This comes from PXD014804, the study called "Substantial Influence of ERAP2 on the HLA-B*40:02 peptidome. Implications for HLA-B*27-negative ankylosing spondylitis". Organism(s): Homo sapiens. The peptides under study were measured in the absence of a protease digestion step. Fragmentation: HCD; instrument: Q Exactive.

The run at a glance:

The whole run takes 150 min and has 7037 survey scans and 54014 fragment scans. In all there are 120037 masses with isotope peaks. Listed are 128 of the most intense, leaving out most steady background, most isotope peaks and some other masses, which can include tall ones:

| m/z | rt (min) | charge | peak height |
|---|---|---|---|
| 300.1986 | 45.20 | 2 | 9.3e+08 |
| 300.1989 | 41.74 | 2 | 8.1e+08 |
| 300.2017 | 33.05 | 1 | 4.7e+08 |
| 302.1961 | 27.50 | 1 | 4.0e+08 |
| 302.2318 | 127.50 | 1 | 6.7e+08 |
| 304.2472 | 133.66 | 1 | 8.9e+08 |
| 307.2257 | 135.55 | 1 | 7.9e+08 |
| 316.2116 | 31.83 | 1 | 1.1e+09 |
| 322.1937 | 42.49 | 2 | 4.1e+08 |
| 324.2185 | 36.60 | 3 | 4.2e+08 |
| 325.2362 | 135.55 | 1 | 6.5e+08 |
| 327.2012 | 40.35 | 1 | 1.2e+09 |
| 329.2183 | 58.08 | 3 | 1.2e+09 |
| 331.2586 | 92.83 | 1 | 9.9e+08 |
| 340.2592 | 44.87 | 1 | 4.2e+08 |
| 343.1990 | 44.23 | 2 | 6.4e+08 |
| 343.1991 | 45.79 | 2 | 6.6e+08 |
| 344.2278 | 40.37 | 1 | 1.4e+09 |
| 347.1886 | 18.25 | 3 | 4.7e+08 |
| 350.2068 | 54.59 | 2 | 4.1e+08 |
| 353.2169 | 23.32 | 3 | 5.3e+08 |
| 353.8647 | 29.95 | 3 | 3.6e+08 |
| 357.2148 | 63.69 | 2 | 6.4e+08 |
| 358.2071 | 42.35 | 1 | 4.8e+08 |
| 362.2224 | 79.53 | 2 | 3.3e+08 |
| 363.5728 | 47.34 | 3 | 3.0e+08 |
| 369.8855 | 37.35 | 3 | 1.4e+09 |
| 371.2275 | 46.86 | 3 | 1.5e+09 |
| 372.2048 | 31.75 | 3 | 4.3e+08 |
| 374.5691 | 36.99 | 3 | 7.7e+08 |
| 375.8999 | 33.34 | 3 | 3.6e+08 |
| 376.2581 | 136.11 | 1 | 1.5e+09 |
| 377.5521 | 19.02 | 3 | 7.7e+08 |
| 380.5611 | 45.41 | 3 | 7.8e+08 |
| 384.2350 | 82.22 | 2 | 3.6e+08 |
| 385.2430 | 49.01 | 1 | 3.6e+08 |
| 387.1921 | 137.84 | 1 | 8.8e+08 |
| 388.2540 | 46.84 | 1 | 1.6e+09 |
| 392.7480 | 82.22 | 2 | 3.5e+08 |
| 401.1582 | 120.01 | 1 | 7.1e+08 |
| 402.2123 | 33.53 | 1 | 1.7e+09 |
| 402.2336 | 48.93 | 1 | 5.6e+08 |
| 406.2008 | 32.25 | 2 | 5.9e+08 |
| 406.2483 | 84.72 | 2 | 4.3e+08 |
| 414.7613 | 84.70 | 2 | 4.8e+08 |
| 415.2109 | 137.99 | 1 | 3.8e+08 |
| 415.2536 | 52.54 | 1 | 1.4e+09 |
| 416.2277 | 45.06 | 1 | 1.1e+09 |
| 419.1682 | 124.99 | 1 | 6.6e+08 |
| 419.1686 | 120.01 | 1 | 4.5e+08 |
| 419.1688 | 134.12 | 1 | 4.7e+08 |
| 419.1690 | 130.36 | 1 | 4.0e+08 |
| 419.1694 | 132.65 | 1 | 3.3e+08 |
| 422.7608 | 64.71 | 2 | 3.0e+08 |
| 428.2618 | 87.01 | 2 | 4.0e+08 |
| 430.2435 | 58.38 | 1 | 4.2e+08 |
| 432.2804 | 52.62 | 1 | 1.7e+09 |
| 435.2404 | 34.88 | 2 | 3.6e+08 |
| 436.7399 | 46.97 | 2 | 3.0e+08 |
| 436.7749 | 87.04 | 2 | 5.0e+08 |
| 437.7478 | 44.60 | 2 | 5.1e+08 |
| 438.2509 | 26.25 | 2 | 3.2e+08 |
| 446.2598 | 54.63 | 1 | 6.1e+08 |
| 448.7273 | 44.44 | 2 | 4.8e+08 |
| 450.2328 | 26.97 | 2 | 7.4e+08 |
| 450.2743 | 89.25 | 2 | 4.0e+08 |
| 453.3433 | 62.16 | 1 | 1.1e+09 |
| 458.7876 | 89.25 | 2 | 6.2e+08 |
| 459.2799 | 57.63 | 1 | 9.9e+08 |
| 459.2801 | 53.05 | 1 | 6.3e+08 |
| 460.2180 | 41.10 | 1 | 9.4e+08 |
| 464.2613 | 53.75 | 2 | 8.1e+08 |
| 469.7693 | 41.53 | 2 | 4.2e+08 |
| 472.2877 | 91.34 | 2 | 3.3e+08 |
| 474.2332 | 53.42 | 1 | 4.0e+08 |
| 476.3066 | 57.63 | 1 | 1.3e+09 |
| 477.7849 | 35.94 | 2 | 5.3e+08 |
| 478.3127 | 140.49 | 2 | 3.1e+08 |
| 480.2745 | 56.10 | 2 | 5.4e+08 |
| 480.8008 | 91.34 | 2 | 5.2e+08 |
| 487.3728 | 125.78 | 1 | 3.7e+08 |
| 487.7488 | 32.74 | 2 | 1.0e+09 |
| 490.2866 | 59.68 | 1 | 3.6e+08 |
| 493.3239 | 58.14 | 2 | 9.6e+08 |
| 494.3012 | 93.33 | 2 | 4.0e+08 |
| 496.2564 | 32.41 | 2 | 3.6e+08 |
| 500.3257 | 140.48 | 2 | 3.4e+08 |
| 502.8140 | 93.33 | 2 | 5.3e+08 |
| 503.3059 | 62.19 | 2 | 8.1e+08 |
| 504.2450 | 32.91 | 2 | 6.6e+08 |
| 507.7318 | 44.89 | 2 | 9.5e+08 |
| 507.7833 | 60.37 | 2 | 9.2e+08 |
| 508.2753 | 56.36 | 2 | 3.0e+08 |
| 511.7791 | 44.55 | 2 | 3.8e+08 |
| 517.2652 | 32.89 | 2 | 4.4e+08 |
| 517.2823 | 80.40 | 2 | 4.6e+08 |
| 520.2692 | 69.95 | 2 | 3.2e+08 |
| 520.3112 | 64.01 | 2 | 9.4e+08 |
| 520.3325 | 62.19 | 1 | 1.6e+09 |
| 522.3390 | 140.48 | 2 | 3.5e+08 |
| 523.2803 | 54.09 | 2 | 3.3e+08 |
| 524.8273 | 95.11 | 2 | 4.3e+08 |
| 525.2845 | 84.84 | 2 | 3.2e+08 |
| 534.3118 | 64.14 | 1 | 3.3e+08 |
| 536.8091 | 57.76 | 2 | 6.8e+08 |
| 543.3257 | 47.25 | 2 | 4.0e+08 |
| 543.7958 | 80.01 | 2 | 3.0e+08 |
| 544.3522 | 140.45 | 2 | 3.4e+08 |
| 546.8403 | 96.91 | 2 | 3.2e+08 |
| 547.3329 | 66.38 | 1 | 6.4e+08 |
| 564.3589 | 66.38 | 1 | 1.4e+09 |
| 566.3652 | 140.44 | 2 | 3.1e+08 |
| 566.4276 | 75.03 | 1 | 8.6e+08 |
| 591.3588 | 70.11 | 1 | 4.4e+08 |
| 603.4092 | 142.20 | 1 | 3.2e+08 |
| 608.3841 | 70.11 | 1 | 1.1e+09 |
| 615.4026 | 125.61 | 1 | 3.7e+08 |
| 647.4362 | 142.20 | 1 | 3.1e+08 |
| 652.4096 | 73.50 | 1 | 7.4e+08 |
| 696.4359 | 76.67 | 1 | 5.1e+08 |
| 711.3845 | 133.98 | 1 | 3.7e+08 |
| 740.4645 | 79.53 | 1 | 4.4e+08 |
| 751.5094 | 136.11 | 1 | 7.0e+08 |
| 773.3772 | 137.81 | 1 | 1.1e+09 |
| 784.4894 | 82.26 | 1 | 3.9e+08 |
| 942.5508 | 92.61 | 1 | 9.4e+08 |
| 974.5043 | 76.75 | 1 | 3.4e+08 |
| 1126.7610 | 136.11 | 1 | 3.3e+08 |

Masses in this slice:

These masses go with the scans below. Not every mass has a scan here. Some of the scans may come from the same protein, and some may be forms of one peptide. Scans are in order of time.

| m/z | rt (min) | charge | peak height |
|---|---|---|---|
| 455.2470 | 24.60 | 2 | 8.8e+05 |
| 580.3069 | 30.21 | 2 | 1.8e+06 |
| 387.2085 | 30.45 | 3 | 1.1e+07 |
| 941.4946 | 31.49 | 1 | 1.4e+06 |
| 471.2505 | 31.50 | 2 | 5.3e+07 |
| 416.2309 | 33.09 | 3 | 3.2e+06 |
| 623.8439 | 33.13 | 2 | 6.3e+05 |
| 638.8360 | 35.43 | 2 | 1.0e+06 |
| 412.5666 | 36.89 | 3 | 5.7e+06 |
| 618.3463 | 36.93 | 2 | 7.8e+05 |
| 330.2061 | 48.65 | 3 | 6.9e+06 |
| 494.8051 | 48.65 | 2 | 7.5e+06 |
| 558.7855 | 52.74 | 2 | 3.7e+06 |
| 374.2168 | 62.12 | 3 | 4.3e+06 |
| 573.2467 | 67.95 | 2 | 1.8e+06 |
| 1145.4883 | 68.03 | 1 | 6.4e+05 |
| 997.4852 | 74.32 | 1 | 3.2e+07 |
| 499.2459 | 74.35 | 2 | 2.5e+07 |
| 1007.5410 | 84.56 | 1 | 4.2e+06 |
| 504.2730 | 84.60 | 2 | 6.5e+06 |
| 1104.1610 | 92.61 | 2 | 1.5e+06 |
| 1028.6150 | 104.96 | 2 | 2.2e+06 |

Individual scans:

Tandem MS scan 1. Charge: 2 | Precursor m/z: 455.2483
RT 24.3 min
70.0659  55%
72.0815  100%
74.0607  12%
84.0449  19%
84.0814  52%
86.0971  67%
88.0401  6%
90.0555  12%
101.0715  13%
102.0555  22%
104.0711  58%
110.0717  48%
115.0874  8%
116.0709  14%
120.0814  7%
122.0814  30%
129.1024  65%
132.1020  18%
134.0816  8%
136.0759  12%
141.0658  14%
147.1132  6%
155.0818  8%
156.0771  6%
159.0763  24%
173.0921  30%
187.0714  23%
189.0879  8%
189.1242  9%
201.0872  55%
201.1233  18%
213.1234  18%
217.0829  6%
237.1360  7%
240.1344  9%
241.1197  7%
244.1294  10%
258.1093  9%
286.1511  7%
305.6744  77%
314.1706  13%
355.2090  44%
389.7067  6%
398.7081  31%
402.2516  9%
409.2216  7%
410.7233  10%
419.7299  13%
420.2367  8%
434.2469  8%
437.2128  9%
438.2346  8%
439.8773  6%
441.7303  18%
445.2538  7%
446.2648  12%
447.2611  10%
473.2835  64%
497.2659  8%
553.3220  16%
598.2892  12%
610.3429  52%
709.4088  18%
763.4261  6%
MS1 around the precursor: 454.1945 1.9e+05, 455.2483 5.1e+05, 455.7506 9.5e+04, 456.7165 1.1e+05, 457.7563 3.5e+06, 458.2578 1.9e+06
Peaks accounted for: 132.10 [y1], 473.28 [y4], 610.34 [y5], 305.67 [y5++], 709.41 [y6], 355.21 [y6++], 419.73 [y7++], 201.09 [b2], 437.21 [b4], 410.72 [y7-H2O++], 173.09 [a2], 409.22 [a4], 237.14 [VH internal], 72.08 [imm V], 84.04 [imm E-H2O], 86.10 [imm L/I], 102.06 [imm E], 110.07 [imm H]
Potential peptides:
1) AEVHANRL (95%)

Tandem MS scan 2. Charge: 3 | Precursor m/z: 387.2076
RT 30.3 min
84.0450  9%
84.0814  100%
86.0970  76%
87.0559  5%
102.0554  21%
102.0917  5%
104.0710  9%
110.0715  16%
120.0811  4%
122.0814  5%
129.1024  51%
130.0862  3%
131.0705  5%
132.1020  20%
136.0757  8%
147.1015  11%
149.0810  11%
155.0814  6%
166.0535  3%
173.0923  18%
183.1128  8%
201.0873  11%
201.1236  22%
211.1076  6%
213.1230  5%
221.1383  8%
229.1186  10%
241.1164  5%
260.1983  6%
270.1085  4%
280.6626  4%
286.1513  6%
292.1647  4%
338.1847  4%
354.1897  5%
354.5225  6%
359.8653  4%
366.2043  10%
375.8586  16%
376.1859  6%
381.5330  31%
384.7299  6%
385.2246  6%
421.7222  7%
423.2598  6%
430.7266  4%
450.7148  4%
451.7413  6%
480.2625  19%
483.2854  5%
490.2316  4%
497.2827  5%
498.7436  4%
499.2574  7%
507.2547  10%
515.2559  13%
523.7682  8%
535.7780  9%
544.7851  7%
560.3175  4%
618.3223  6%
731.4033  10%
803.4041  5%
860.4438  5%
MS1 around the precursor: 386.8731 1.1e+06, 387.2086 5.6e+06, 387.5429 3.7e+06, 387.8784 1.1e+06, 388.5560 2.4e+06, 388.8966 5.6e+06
Peaks accounted for: 132.10 [y1], 260.20 [y2], 423.26 [y3], 560.32 [y4], 280.66 [y4++], 803.40 [y6], 451.74 [y7++], 450.71 [b7++], 507.25 [y8-H2O++], 241.12 [b2-NH3], 381.53 [p-NH3+++], 84.05 [imm E-H2O], 84.08 [imm K-NH3], 86.10 [imm L/I], 87.06 [imm N], 102.06 [imm E], 110.07 [imm H], 136.08 [imm Y]
Potential peptides:
1) KEVENHYKL (99%)

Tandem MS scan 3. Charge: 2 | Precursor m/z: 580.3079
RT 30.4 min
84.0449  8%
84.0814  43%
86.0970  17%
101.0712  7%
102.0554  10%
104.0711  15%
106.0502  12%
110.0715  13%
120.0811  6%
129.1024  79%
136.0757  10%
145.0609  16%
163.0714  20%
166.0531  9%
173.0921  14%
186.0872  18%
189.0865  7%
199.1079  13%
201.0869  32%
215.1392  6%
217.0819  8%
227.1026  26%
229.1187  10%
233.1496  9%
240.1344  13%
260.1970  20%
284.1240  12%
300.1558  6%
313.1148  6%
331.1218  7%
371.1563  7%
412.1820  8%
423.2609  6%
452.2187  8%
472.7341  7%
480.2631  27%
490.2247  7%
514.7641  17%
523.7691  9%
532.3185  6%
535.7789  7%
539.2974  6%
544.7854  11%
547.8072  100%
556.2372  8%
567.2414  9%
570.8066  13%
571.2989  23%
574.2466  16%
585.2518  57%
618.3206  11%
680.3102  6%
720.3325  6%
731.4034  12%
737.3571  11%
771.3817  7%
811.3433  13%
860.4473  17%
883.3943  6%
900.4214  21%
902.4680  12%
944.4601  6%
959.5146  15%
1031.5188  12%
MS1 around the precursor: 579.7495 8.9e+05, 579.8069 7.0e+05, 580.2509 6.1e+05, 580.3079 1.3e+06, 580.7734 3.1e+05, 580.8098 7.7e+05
Peaks accounted for: 260.20 [y2], 423.26 [y3], 902.47 [y7], 1031.52 [y8], 737.36 [b6], 900.42 [b7], 514.76 [b8++], 240.13 [b2-H2O], 720.33 [b6-NH3], 883.39 [b7-NH3], 571.30 [p-H2O++], 84.04 [imm E-H2O], 84.08 [imm K-NH3], 86.10 [imm L/I], 102.06 [imm E], 110.07 [imm H], 136.08 [imm Y]
Potential peptides:
1) KEVENHYKL (99%)
Further peaks fit a co-eluting peptide: PEGSVDPEGQGS (2+), giving 106.05 [y1], 163.07 [y2], 227.10 [b2], 284.12 [b3], 371.16 [b4], 574.25 [y6], 585.25 [b6], 811.34 [b8]

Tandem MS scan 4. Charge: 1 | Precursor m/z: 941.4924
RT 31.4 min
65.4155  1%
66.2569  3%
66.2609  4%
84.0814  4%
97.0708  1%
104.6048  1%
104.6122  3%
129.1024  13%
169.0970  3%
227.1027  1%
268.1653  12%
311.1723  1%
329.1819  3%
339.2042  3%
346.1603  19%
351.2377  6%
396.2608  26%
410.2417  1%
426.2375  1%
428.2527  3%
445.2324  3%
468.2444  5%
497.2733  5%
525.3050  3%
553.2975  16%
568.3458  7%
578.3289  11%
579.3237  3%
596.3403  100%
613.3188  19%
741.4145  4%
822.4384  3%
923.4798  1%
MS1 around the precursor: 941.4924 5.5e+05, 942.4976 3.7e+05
Peaks accounted for: 346.16 [y3], 445.23 [y4], 613.32 [y6], 741.41 [y7], 329.18 [b3], 426.24 [b4], 497.27 [b5], 596.34 [b6], 822.44 [b8], 578.33 [b6-H2O], 568.35 [a6], 923.48 [p-H2O], 169.10 [PA internal], 227.10 [PE internal], 268.17 [PAV internal], 396.26 [KPAV internal], 84.08 [imm K-NH3]
Potential peptides:
1) AEKPAVPET (99%)

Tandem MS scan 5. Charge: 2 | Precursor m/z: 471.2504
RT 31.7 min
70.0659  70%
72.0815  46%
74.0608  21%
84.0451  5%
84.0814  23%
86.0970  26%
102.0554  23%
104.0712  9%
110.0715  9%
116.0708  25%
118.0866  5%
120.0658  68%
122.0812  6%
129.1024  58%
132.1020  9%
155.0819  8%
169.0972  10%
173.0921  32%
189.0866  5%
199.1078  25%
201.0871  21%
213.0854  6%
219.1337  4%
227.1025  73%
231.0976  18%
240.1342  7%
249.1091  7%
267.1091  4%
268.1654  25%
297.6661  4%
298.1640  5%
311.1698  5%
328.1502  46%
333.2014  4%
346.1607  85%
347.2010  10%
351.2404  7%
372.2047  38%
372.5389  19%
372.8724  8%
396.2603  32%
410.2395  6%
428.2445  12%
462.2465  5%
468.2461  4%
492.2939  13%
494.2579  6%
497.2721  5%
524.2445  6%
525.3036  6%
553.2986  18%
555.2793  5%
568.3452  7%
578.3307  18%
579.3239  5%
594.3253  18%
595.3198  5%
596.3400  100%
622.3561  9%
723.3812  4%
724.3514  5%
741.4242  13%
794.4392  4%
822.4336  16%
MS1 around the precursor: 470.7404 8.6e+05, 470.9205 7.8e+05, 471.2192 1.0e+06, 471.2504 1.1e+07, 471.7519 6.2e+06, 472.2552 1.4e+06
The same neutral mass as scan 4, in a different charge state and at about the same time. Shared peaks include scan 4's b5, b6, b8 and y3.
Peaks accounted for: 120.07 [y1], 249.11 [y2], 346.16 [y3], 201.09 [b2], 497.27 [b5], 596.34 [b6], 347.20 [b7++], 822.43 [b8], 102.06 [y1-H2O], 231.10 [y2-H2O], 328.15 [y3-H2O], 311.17 [b3-H2O], 240.13 [b5-H2O++], 578.33 [b6-H2O], 173.09 [a2], 568.35 [a6], 794.44 [a8], 462.25 [p-H2O++], 169.10 [PA internal], 199.11 [PE-CO internal], 227.10 [PE internal], 268.17 [PAV internal], 396.26 [KPAV internal], 494.26 [PAVPE internal], 70.07 [imm P], 72.08 [imm V], 74.06 [imm T], 84.05 [imm E-H2O], 84.08 [imm K-NH3]
Potential peptides:
1) AEKPAVPET (99%)

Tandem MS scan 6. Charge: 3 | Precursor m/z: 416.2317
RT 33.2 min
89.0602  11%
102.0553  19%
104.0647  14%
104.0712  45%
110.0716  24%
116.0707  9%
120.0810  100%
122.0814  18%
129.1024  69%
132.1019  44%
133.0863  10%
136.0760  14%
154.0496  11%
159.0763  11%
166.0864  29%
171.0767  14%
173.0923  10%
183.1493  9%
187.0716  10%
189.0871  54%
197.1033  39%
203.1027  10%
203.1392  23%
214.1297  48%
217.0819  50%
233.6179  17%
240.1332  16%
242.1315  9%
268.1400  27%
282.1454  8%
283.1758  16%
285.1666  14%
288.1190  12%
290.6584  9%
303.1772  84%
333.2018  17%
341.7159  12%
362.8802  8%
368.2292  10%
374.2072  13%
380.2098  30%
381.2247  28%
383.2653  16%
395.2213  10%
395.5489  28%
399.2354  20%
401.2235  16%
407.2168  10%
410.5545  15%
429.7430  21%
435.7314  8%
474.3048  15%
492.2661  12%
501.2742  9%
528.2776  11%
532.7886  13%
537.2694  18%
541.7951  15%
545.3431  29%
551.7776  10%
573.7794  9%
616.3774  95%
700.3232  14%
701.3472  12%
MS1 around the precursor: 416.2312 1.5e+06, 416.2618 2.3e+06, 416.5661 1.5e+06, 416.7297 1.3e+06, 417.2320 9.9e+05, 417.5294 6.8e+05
Peaks accounted for: 166.09 [y1], 537.27 [y4], 374.21 [y6++], 240.13 [b2-H2O], 368.23 [b3-H2O], 242.13 [b4-NH3++], 290.66 [b5-NH3++], 532.79 [b9-NH3++], 410.55 [p-NH3+++], 102.06 [imm E], 120.08 [imm F]
Potential peptides:
1) KEKNPIKENF (90%)

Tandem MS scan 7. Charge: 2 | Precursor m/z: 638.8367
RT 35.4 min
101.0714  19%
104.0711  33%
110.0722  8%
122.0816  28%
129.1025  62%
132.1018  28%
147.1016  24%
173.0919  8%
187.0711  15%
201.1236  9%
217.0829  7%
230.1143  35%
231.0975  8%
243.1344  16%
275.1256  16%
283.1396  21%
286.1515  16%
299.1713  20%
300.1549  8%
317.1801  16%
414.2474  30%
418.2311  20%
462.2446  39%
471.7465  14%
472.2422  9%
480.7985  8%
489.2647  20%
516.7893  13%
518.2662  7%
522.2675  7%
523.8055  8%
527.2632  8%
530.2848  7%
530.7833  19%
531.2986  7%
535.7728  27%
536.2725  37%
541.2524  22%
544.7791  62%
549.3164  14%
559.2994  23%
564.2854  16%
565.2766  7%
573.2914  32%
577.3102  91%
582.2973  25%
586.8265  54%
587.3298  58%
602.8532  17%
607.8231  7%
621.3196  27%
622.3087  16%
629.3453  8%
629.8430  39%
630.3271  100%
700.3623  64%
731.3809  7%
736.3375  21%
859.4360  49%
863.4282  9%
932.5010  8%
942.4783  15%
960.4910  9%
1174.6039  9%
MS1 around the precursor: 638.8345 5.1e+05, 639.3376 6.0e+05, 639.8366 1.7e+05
Peaks accounted for: 132.10 [y1], 317.18 [y3], 418.23 [y4], 700.36 [y7], 863.43 [y8], 286.15 [b2], 414.25 [b3], 577.31 [b4], 731.38 [b6], 859.44 [b7], 960.49 [b8], 544.78 [b9++], 573.29 [b10++], 299.17 [y3-H2O], 300.15 [y3-NH3], 559.30 [b4-H2O], 942.48 [b8-H2O], 471.75 [b8-H2O++], 472.24 [b8-NH3++], 535.77 [b9-H2O++], 536.27 [b9-NH3++], 564.29 [b10-H2O++], 549.32 [a4], 932.50 [a8], 630.33 [p-NH3++], 230.11 [QT internal], 283.14 [PGQ internal], 101.07 [imm Q]
Potential peptides:
1) REKYPGQTQGL (99%)

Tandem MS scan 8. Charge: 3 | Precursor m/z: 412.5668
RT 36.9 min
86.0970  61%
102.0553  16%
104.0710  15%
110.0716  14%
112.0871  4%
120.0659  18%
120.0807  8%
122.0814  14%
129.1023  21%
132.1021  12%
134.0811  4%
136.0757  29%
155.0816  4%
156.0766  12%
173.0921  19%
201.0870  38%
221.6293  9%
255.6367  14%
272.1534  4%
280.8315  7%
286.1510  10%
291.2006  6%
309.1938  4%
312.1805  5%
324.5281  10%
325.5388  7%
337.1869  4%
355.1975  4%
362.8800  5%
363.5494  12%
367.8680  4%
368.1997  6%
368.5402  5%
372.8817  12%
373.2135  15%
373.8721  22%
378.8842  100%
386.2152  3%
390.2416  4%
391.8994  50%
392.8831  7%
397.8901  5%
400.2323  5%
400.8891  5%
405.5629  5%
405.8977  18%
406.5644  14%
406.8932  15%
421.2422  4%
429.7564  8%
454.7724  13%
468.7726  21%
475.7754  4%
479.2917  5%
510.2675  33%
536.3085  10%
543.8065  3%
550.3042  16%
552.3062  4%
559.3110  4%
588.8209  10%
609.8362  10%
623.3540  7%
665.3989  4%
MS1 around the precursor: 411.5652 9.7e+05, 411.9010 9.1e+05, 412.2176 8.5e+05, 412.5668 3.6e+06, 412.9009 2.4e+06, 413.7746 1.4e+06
Peaks accounted for: 120.07 [y1], 665.40 [y5], 475.78 [y7++], 286.15 [b2], 221.63 [b3++], 102.06 [y1-H2O], 468.77 [b7-NH3++], 550.30 [b8-NH3++], 406.56 [p-H2O+++], 406.89 [p-NH3+++], 86.10 [imm L/I], 112.09 [imm R-NH3], 136.08 [imm Y]
Potential peptides:
1) REREIRIYT (99%)

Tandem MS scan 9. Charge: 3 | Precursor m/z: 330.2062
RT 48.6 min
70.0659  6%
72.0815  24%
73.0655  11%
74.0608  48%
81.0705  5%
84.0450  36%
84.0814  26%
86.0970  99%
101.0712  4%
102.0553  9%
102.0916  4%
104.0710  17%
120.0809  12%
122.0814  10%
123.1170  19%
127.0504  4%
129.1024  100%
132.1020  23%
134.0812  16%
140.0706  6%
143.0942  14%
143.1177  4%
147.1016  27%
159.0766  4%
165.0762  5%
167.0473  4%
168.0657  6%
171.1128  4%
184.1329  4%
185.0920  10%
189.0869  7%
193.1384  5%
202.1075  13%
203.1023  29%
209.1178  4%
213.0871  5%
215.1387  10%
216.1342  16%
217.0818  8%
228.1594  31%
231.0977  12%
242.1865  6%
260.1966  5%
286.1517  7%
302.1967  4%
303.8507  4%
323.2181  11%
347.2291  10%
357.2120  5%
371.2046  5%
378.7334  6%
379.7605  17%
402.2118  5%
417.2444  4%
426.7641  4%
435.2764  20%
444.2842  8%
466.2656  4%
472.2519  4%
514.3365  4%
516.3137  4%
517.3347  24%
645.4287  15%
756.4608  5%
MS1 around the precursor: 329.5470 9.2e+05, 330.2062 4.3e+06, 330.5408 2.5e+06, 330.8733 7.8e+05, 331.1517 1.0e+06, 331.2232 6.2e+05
Peaks accounted for: 132.10 [y1], 260.20 [y2], 347.23 [y3], 517.33 [y5], 645.43 [y6], 323.22 [y6++], 379.76 [y7++], 444.28 [y8++], 231.10 [b2], 242.19 [y2-H2O], 435.28 [y8-H2O++], 213.09 [b2-H2O], 74.06 [a1], 203.10 [a2], 84.05 [imm E-H2O], 84.08 [imm K-NH3], 86.10 [imm L/I], 102.06 [imm E]
Potential peptides:
1) TELKGLSKI (99%)

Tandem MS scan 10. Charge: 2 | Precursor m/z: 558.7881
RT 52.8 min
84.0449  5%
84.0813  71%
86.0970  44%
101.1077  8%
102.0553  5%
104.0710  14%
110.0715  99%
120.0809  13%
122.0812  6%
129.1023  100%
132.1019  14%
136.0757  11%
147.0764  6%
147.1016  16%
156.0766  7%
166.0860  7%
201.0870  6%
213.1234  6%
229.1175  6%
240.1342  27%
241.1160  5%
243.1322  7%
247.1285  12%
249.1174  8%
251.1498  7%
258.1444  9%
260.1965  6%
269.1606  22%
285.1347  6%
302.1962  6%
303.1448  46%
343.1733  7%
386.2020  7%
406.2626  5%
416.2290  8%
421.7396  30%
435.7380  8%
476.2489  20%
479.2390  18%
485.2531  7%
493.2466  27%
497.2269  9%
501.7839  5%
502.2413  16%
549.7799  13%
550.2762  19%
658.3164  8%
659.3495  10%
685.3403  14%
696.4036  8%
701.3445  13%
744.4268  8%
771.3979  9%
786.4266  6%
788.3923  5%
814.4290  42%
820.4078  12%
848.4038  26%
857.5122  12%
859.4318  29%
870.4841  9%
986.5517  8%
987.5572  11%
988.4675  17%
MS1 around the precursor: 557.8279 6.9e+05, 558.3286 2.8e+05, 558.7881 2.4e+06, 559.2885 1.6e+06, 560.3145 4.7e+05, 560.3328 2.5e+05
Peaks accounted for: 166.09 [y1], 303.14 [y2], 416.23 [y3], 659.35 [y6], 788.39 [y7], 859.43 [y8], 988.47 [y9], 258.14 [b2], 701.34 [b7], 814.43 [b8], 476.25 [b9++], 285.13 [y2-H2O], 240.13 [b2-H2O], 241.12 [b2-NH3], 101.11 [a1], 549.78 [p-H2O++], 550.28 [p-NH3++], 201.09 [EA internal], 251.15 [IH internal], 84.04 [imm E-H2O], 84.08 [imm K-NH3], 86.10 [imm L/I], 102.06 [imm E], 110.07 [imm H], 120.08 [imm F]
Potential peptides:
1) KEAESGVIHF (99%)

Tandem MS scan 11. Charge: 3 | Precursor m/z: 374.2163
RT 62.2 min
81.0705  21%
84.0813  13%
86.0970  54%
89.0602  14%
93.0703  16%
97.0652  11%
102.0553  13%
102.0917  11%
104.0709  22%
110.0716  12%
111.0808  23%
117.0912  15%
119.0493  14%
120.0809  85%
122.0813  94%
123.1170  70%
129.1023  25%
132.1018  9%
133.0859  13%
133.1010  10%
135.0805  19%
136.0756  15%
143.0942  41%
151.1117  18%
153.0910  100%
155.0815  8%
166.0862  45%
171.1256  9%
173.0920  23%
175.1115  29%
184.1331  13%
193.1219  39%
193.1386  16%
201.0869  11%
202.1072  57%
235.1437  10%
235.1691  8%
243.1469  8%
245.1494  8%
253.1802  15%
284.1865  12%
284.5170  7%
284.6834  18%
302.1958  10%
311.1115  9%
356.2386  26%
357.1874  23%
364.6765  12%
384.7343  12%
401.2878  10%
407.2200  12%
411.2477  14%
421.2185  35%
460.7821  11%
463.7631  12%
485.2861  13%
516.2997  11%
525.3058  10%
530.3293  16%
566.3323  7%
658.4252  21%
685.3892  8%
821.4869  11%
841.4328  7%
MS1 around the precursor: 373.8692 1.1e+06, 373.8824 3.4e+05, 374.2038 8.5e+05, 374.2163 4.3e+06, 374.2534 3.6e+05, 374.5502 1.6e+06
Peaks accounted for: 132.10 [y1], 401.29 [y3], 530.33 [y4], 658.43 [y5], 821.49 [y6], 411.25 [y6++], 460.78 [y7++], 525.31 [y8++], 201.09 [b2], 516.30 [y8-H2O++], 173.09 [a2], 84.08 [imm K-NH3], 86.10 [imm L/I], 102.06 [imm E], 136.08 [imm Y]
Potential peptides:
1) AEVYKELRL (99%)

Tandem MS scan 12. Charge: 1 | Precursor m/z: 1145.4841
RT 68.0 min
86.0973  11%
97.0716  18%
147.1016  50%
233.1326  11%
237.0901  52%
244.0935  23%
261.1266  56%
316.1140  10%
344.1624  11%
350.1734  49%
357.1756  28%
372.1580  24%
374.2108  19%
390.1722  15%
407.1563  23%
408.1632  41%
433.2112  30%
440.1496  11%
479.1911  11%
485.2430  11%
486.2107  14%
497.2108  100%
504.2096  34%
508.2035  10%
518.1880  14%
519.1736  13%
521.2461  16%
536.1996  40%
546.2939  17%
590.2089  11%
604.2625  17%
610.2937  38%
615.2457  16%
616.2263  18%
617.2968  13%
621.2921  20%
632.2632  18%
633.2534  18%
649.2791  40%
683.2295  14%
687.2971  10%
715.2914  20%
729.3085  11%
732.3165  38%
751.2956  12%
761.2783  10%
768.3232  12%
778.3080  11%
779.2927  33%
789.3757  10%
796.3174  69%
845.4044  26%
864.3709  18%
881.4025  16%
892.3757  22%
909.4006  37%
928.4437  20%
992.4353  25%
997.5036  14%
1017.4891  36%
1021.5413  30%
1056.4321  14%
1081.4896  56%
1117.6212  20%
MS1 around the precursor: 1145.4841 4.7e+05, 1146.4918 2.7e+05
Peaks accounted for: 237.09 [y2], 350.17 [y3], 497.21 [y4], 610.29 [y5], 407.16 [b3], 536.20 [b4], 649.28 [b5], 796.32 [b6], 909.40 [b7], 433.21 [y4-CH4SO], 546.29 [y5-CH4SO], 789.38 [y7-CH4SO], 518.19 [b4-H2O], 519.17 [b4-NH3], 732.32 [b6-CH4SO], 778.31 [b6-H2O], 779.29 [b6-NH3], 845.40 [b7-CH4SO], 892.38 [b7-NH3], 508.20 [a4], 768.32 [a6], 881.40 [a7], 1081.49 [p-CH4SO], 357.18 [NEL internal], 372.16 [ELM[Oxidation]-H2O internal], 374.21 [LM[Oxidation]L internal], 390.17 [ELM[Oxidation] internal], 504.21 [NELM[Oxidation] internal], 86.10 [imm L/I]
Potential peptides:
1) YENELM[Oxidation]LMS (99%)

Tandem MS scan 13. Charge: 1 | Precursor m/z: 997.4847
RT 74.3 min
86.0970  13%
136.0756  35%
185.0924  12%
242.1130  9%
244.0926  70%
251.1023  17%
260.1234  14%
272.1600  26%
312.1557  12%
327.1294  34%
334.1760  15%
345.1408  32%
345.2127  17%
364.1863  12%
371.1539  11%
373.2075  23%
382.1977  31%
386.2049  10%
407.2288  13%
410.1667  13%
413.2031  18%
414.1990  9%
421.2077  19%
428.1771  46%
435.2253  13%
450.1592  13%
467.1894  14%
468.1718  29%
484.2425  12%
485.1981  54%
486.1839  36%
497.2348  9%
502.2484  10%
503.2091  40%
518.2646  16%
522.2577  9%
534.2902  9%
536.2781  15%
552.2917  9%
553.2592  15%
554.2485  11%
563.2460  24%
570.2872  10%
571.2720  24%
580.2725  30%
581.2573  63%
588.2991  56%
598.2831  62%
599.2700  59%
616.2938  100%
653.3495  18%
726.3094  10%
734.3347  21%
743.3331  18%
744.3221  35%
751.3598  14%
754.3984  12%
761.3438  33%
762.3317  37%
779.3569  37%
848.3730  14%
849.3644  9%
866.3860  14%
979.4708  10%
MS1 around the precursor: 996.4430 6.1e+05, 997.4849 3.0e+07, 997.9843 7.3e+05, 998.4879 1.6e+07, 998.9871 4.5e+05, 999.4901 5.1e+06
Peaks accounted for: 382.20 [y3], 653.35 [y6], 754.40 [y7], 244.09 [b2], 345.14 [b3], 503.21 [b5], 616.29 [b6], 779.36 [b7], 866.39 [b8], 364.19 [y3-H2O], 534.29 [y5-H2O], 428.18 [b4-H2O], 485.20 [b5-H2O], 486.18 [b5-NH3], 598.28 [b6-H2O], 599.27 [b6-NH3], 761.34 [b7-H2O], 762.33 [b7-NH3], 848.37 [b8-H2O], 849.36 [b8-NH3], 588.30 [a6], 751.36 [a7], 979.47 [p-H2O], 242.11 [TTG-H2O internal], 251.10 [YS internal], 260.12 [TTG internal], 272.16 [TGL internal], 334.18 [GLY internal], 373.21 [TTGL internal], 421.21 [GLYS internal], 435.23 [TGLY internal], 86.10 [imm L/I], 136.08 [imm Y]
Potential peptides:
1) NETTGLYSL (99%)

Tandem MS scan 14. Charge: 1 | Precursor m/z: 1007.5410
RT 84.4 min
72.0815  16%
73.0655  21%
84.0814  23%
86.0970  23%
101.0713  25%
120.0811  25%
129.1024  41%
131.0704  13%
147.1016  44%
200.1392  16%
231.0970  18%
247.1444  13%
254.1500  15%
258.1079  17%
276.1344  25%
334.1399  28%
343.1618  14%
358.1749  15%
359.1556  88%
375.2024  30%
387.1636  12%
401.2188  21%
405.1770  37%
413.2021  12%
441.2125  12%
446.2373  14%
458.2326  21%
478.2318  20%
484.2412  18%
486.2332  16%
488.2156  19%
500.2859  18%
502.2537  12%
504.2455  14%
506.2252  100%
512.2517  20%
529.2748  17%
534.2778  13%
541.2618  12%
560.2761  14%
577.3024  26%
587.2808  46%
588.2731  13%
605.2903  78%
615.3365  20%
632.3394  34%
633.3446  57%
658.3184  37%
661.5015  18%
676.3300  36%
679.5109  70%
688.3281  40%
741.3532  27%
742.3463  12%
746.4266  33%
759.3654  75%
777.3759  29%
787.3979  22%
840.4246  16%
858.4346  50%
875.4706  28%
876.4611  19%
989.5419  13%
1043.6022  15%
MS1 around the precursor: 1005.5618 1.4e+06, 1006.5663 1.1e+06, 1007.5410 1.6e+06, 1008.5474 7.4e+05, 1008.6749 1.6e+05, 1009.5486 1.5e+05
Peaks accounted for: 231.10 [b2], 359.16 [b3], 506.23 [b4], 605.29 [b5], 676.33 [b6], 777.38 [b7], 488.22 [b4-H2O], 587.28 [b5-H2O], 658.32 [b6-H2O], 759.37 [b7-H2O], 858.43 [b8-H2O], 478.23 [a4], 375.20 [QFV internal], 387.16 [EQF-H2O internal], 405.18 [EQF internal], 446.24 [QFVA internal], 504.25 [EQFV internal], 72.08 [imm V], 86.10 [imm L/I], 101.07 [imm Q], 120.08 [imm F]
Potential peptides:
1) TEQFVATVL (99%)

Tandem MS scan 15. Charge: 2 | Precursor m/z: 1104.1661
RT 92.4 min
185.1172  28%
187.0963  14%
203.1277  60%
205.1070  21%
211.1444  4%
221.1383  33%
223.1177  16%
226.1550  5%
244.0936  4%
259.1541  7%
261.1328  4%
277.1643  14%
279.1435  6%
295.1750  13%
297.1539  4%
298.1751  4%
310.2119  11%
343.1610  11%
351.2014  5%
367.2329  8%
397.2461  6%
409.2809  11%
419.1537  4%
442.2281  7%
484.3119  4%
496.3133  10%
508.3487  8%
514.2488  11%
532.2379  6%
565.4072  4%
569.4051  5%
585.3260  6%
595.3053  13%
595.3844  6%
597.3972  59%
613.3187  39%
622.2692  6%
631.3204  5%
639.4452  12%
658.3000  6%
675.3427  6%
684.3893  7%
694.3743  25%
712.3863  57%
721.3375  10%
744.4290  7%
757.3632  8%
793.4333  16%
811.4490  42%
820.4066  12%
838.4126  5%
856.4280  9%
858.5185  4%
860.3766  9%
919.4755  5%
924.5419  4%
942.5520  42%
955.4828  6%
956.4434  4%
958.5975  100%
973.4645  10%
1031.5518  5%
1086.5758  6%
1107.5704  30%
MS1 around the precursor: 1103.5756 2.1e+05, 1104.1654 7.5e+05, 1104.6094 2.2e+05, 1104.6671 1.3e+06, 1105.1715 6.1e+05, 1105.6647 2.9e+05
Peaks accounted for: none
Potential peptides: unidentified

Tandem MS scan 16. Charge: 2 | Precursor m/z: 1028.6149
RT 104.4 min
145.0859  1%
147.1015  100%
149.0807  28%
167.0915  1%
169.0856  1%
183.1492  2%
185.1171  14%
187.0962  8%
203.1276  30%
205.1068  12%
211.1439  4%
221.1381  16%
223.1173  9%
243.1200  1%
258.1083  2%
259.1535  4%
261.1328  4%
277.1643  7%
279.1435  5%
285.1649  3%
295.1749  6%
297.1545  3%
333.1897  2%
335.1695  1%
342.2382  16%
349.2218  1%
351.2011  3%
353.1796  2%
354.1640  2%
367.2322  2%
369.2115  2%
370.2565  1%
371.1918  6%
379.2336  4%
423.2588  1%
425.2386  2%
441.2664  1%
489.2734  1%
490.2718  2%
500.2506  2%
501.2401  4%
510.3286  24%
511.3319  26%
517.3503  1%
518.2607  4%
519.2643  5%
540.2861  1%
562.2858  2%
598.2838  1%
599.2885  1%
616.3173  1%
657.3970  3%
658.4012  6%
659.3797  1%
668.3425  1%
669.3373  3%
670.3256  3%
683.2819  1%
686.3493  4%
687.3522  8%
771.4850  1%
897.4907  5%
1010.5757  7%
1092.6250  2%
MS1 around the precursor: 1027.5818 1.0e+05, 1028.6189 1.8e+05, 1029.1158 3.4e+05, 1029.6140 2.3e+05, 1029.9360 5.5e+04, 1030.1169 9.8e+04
Peaks accounted for: none
Potential peptides: no confident match

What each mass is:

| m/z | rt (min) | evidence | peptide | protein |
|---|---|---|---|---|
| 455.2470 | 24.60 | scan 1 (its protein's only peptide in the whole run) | AEVHANRL | SYBU (rests on one peptide) |
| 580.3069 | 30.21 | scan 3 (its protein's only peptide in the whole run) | KEVENHYKL | HPF1 (rests on one peptide) |
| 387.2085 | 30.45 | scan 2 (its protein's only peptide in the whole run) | KEVENHYKL | HPF1 (rests on one peptide) |
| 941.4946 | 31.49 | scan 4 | AEKPAVPET | DMAP1 |
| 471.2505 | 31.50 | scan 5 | AEKPAVPET | DMAP1 |
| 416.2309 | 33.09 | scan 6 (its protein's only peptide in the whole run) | KEKNPIKENF | CCDC125 (rests on one peptide) |
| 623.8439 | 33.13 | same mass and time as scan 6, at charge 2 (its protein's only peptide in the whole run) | KEKNPIKENF | CCDC125 (rests on one peptide) |
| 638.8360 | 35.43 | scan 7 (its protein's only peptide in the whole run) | REKYPGQTQGL | SPATA2 (rests on one peptide) |
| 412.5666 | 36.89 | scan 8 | REREIRIYT | POLR2B |
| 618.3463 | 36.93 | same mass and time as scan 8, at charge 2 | REREIRIYT | POLR2B |
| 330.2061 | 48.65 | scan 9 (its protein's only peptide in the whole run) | TELKGLSKI | ATP2A2 (rests on one peptide) |
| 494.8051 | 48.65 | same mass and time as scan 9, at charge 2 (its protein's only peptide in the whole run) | TELKGLSKI | ATP2A2 (rests on one peptide) |
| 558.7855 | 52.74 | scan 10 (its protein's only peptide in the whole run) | KEAESGVIHF | ZBED4 (rests on one peptide) |
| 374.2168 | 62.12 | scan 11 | AEVYKELRL | FASN |
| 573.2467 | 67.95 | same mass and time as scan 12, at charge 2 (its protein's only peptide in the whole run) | YENELM[Oxidation]LMS | COPZ2 (rests on one peptide) |
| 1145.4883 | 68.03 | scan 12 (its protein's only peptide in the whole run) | YENELM[Oxidation]LMS | COPZ2 (rests on one peptide) |
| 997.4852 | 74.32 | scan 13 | NETTGLYSL | DAPP1 |
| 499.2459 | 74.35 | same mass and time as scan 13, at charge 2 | NETTGLYSL | DAPP1 |
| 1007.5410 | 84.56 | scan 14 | TEQFVATVL | BRAT1 |
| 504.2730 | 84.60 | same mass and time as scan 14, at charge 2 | TEQFVATVL | BRAT1 |
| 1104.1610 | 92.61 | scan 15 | unknown | - |
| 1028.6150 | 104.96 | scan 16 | unknown | - |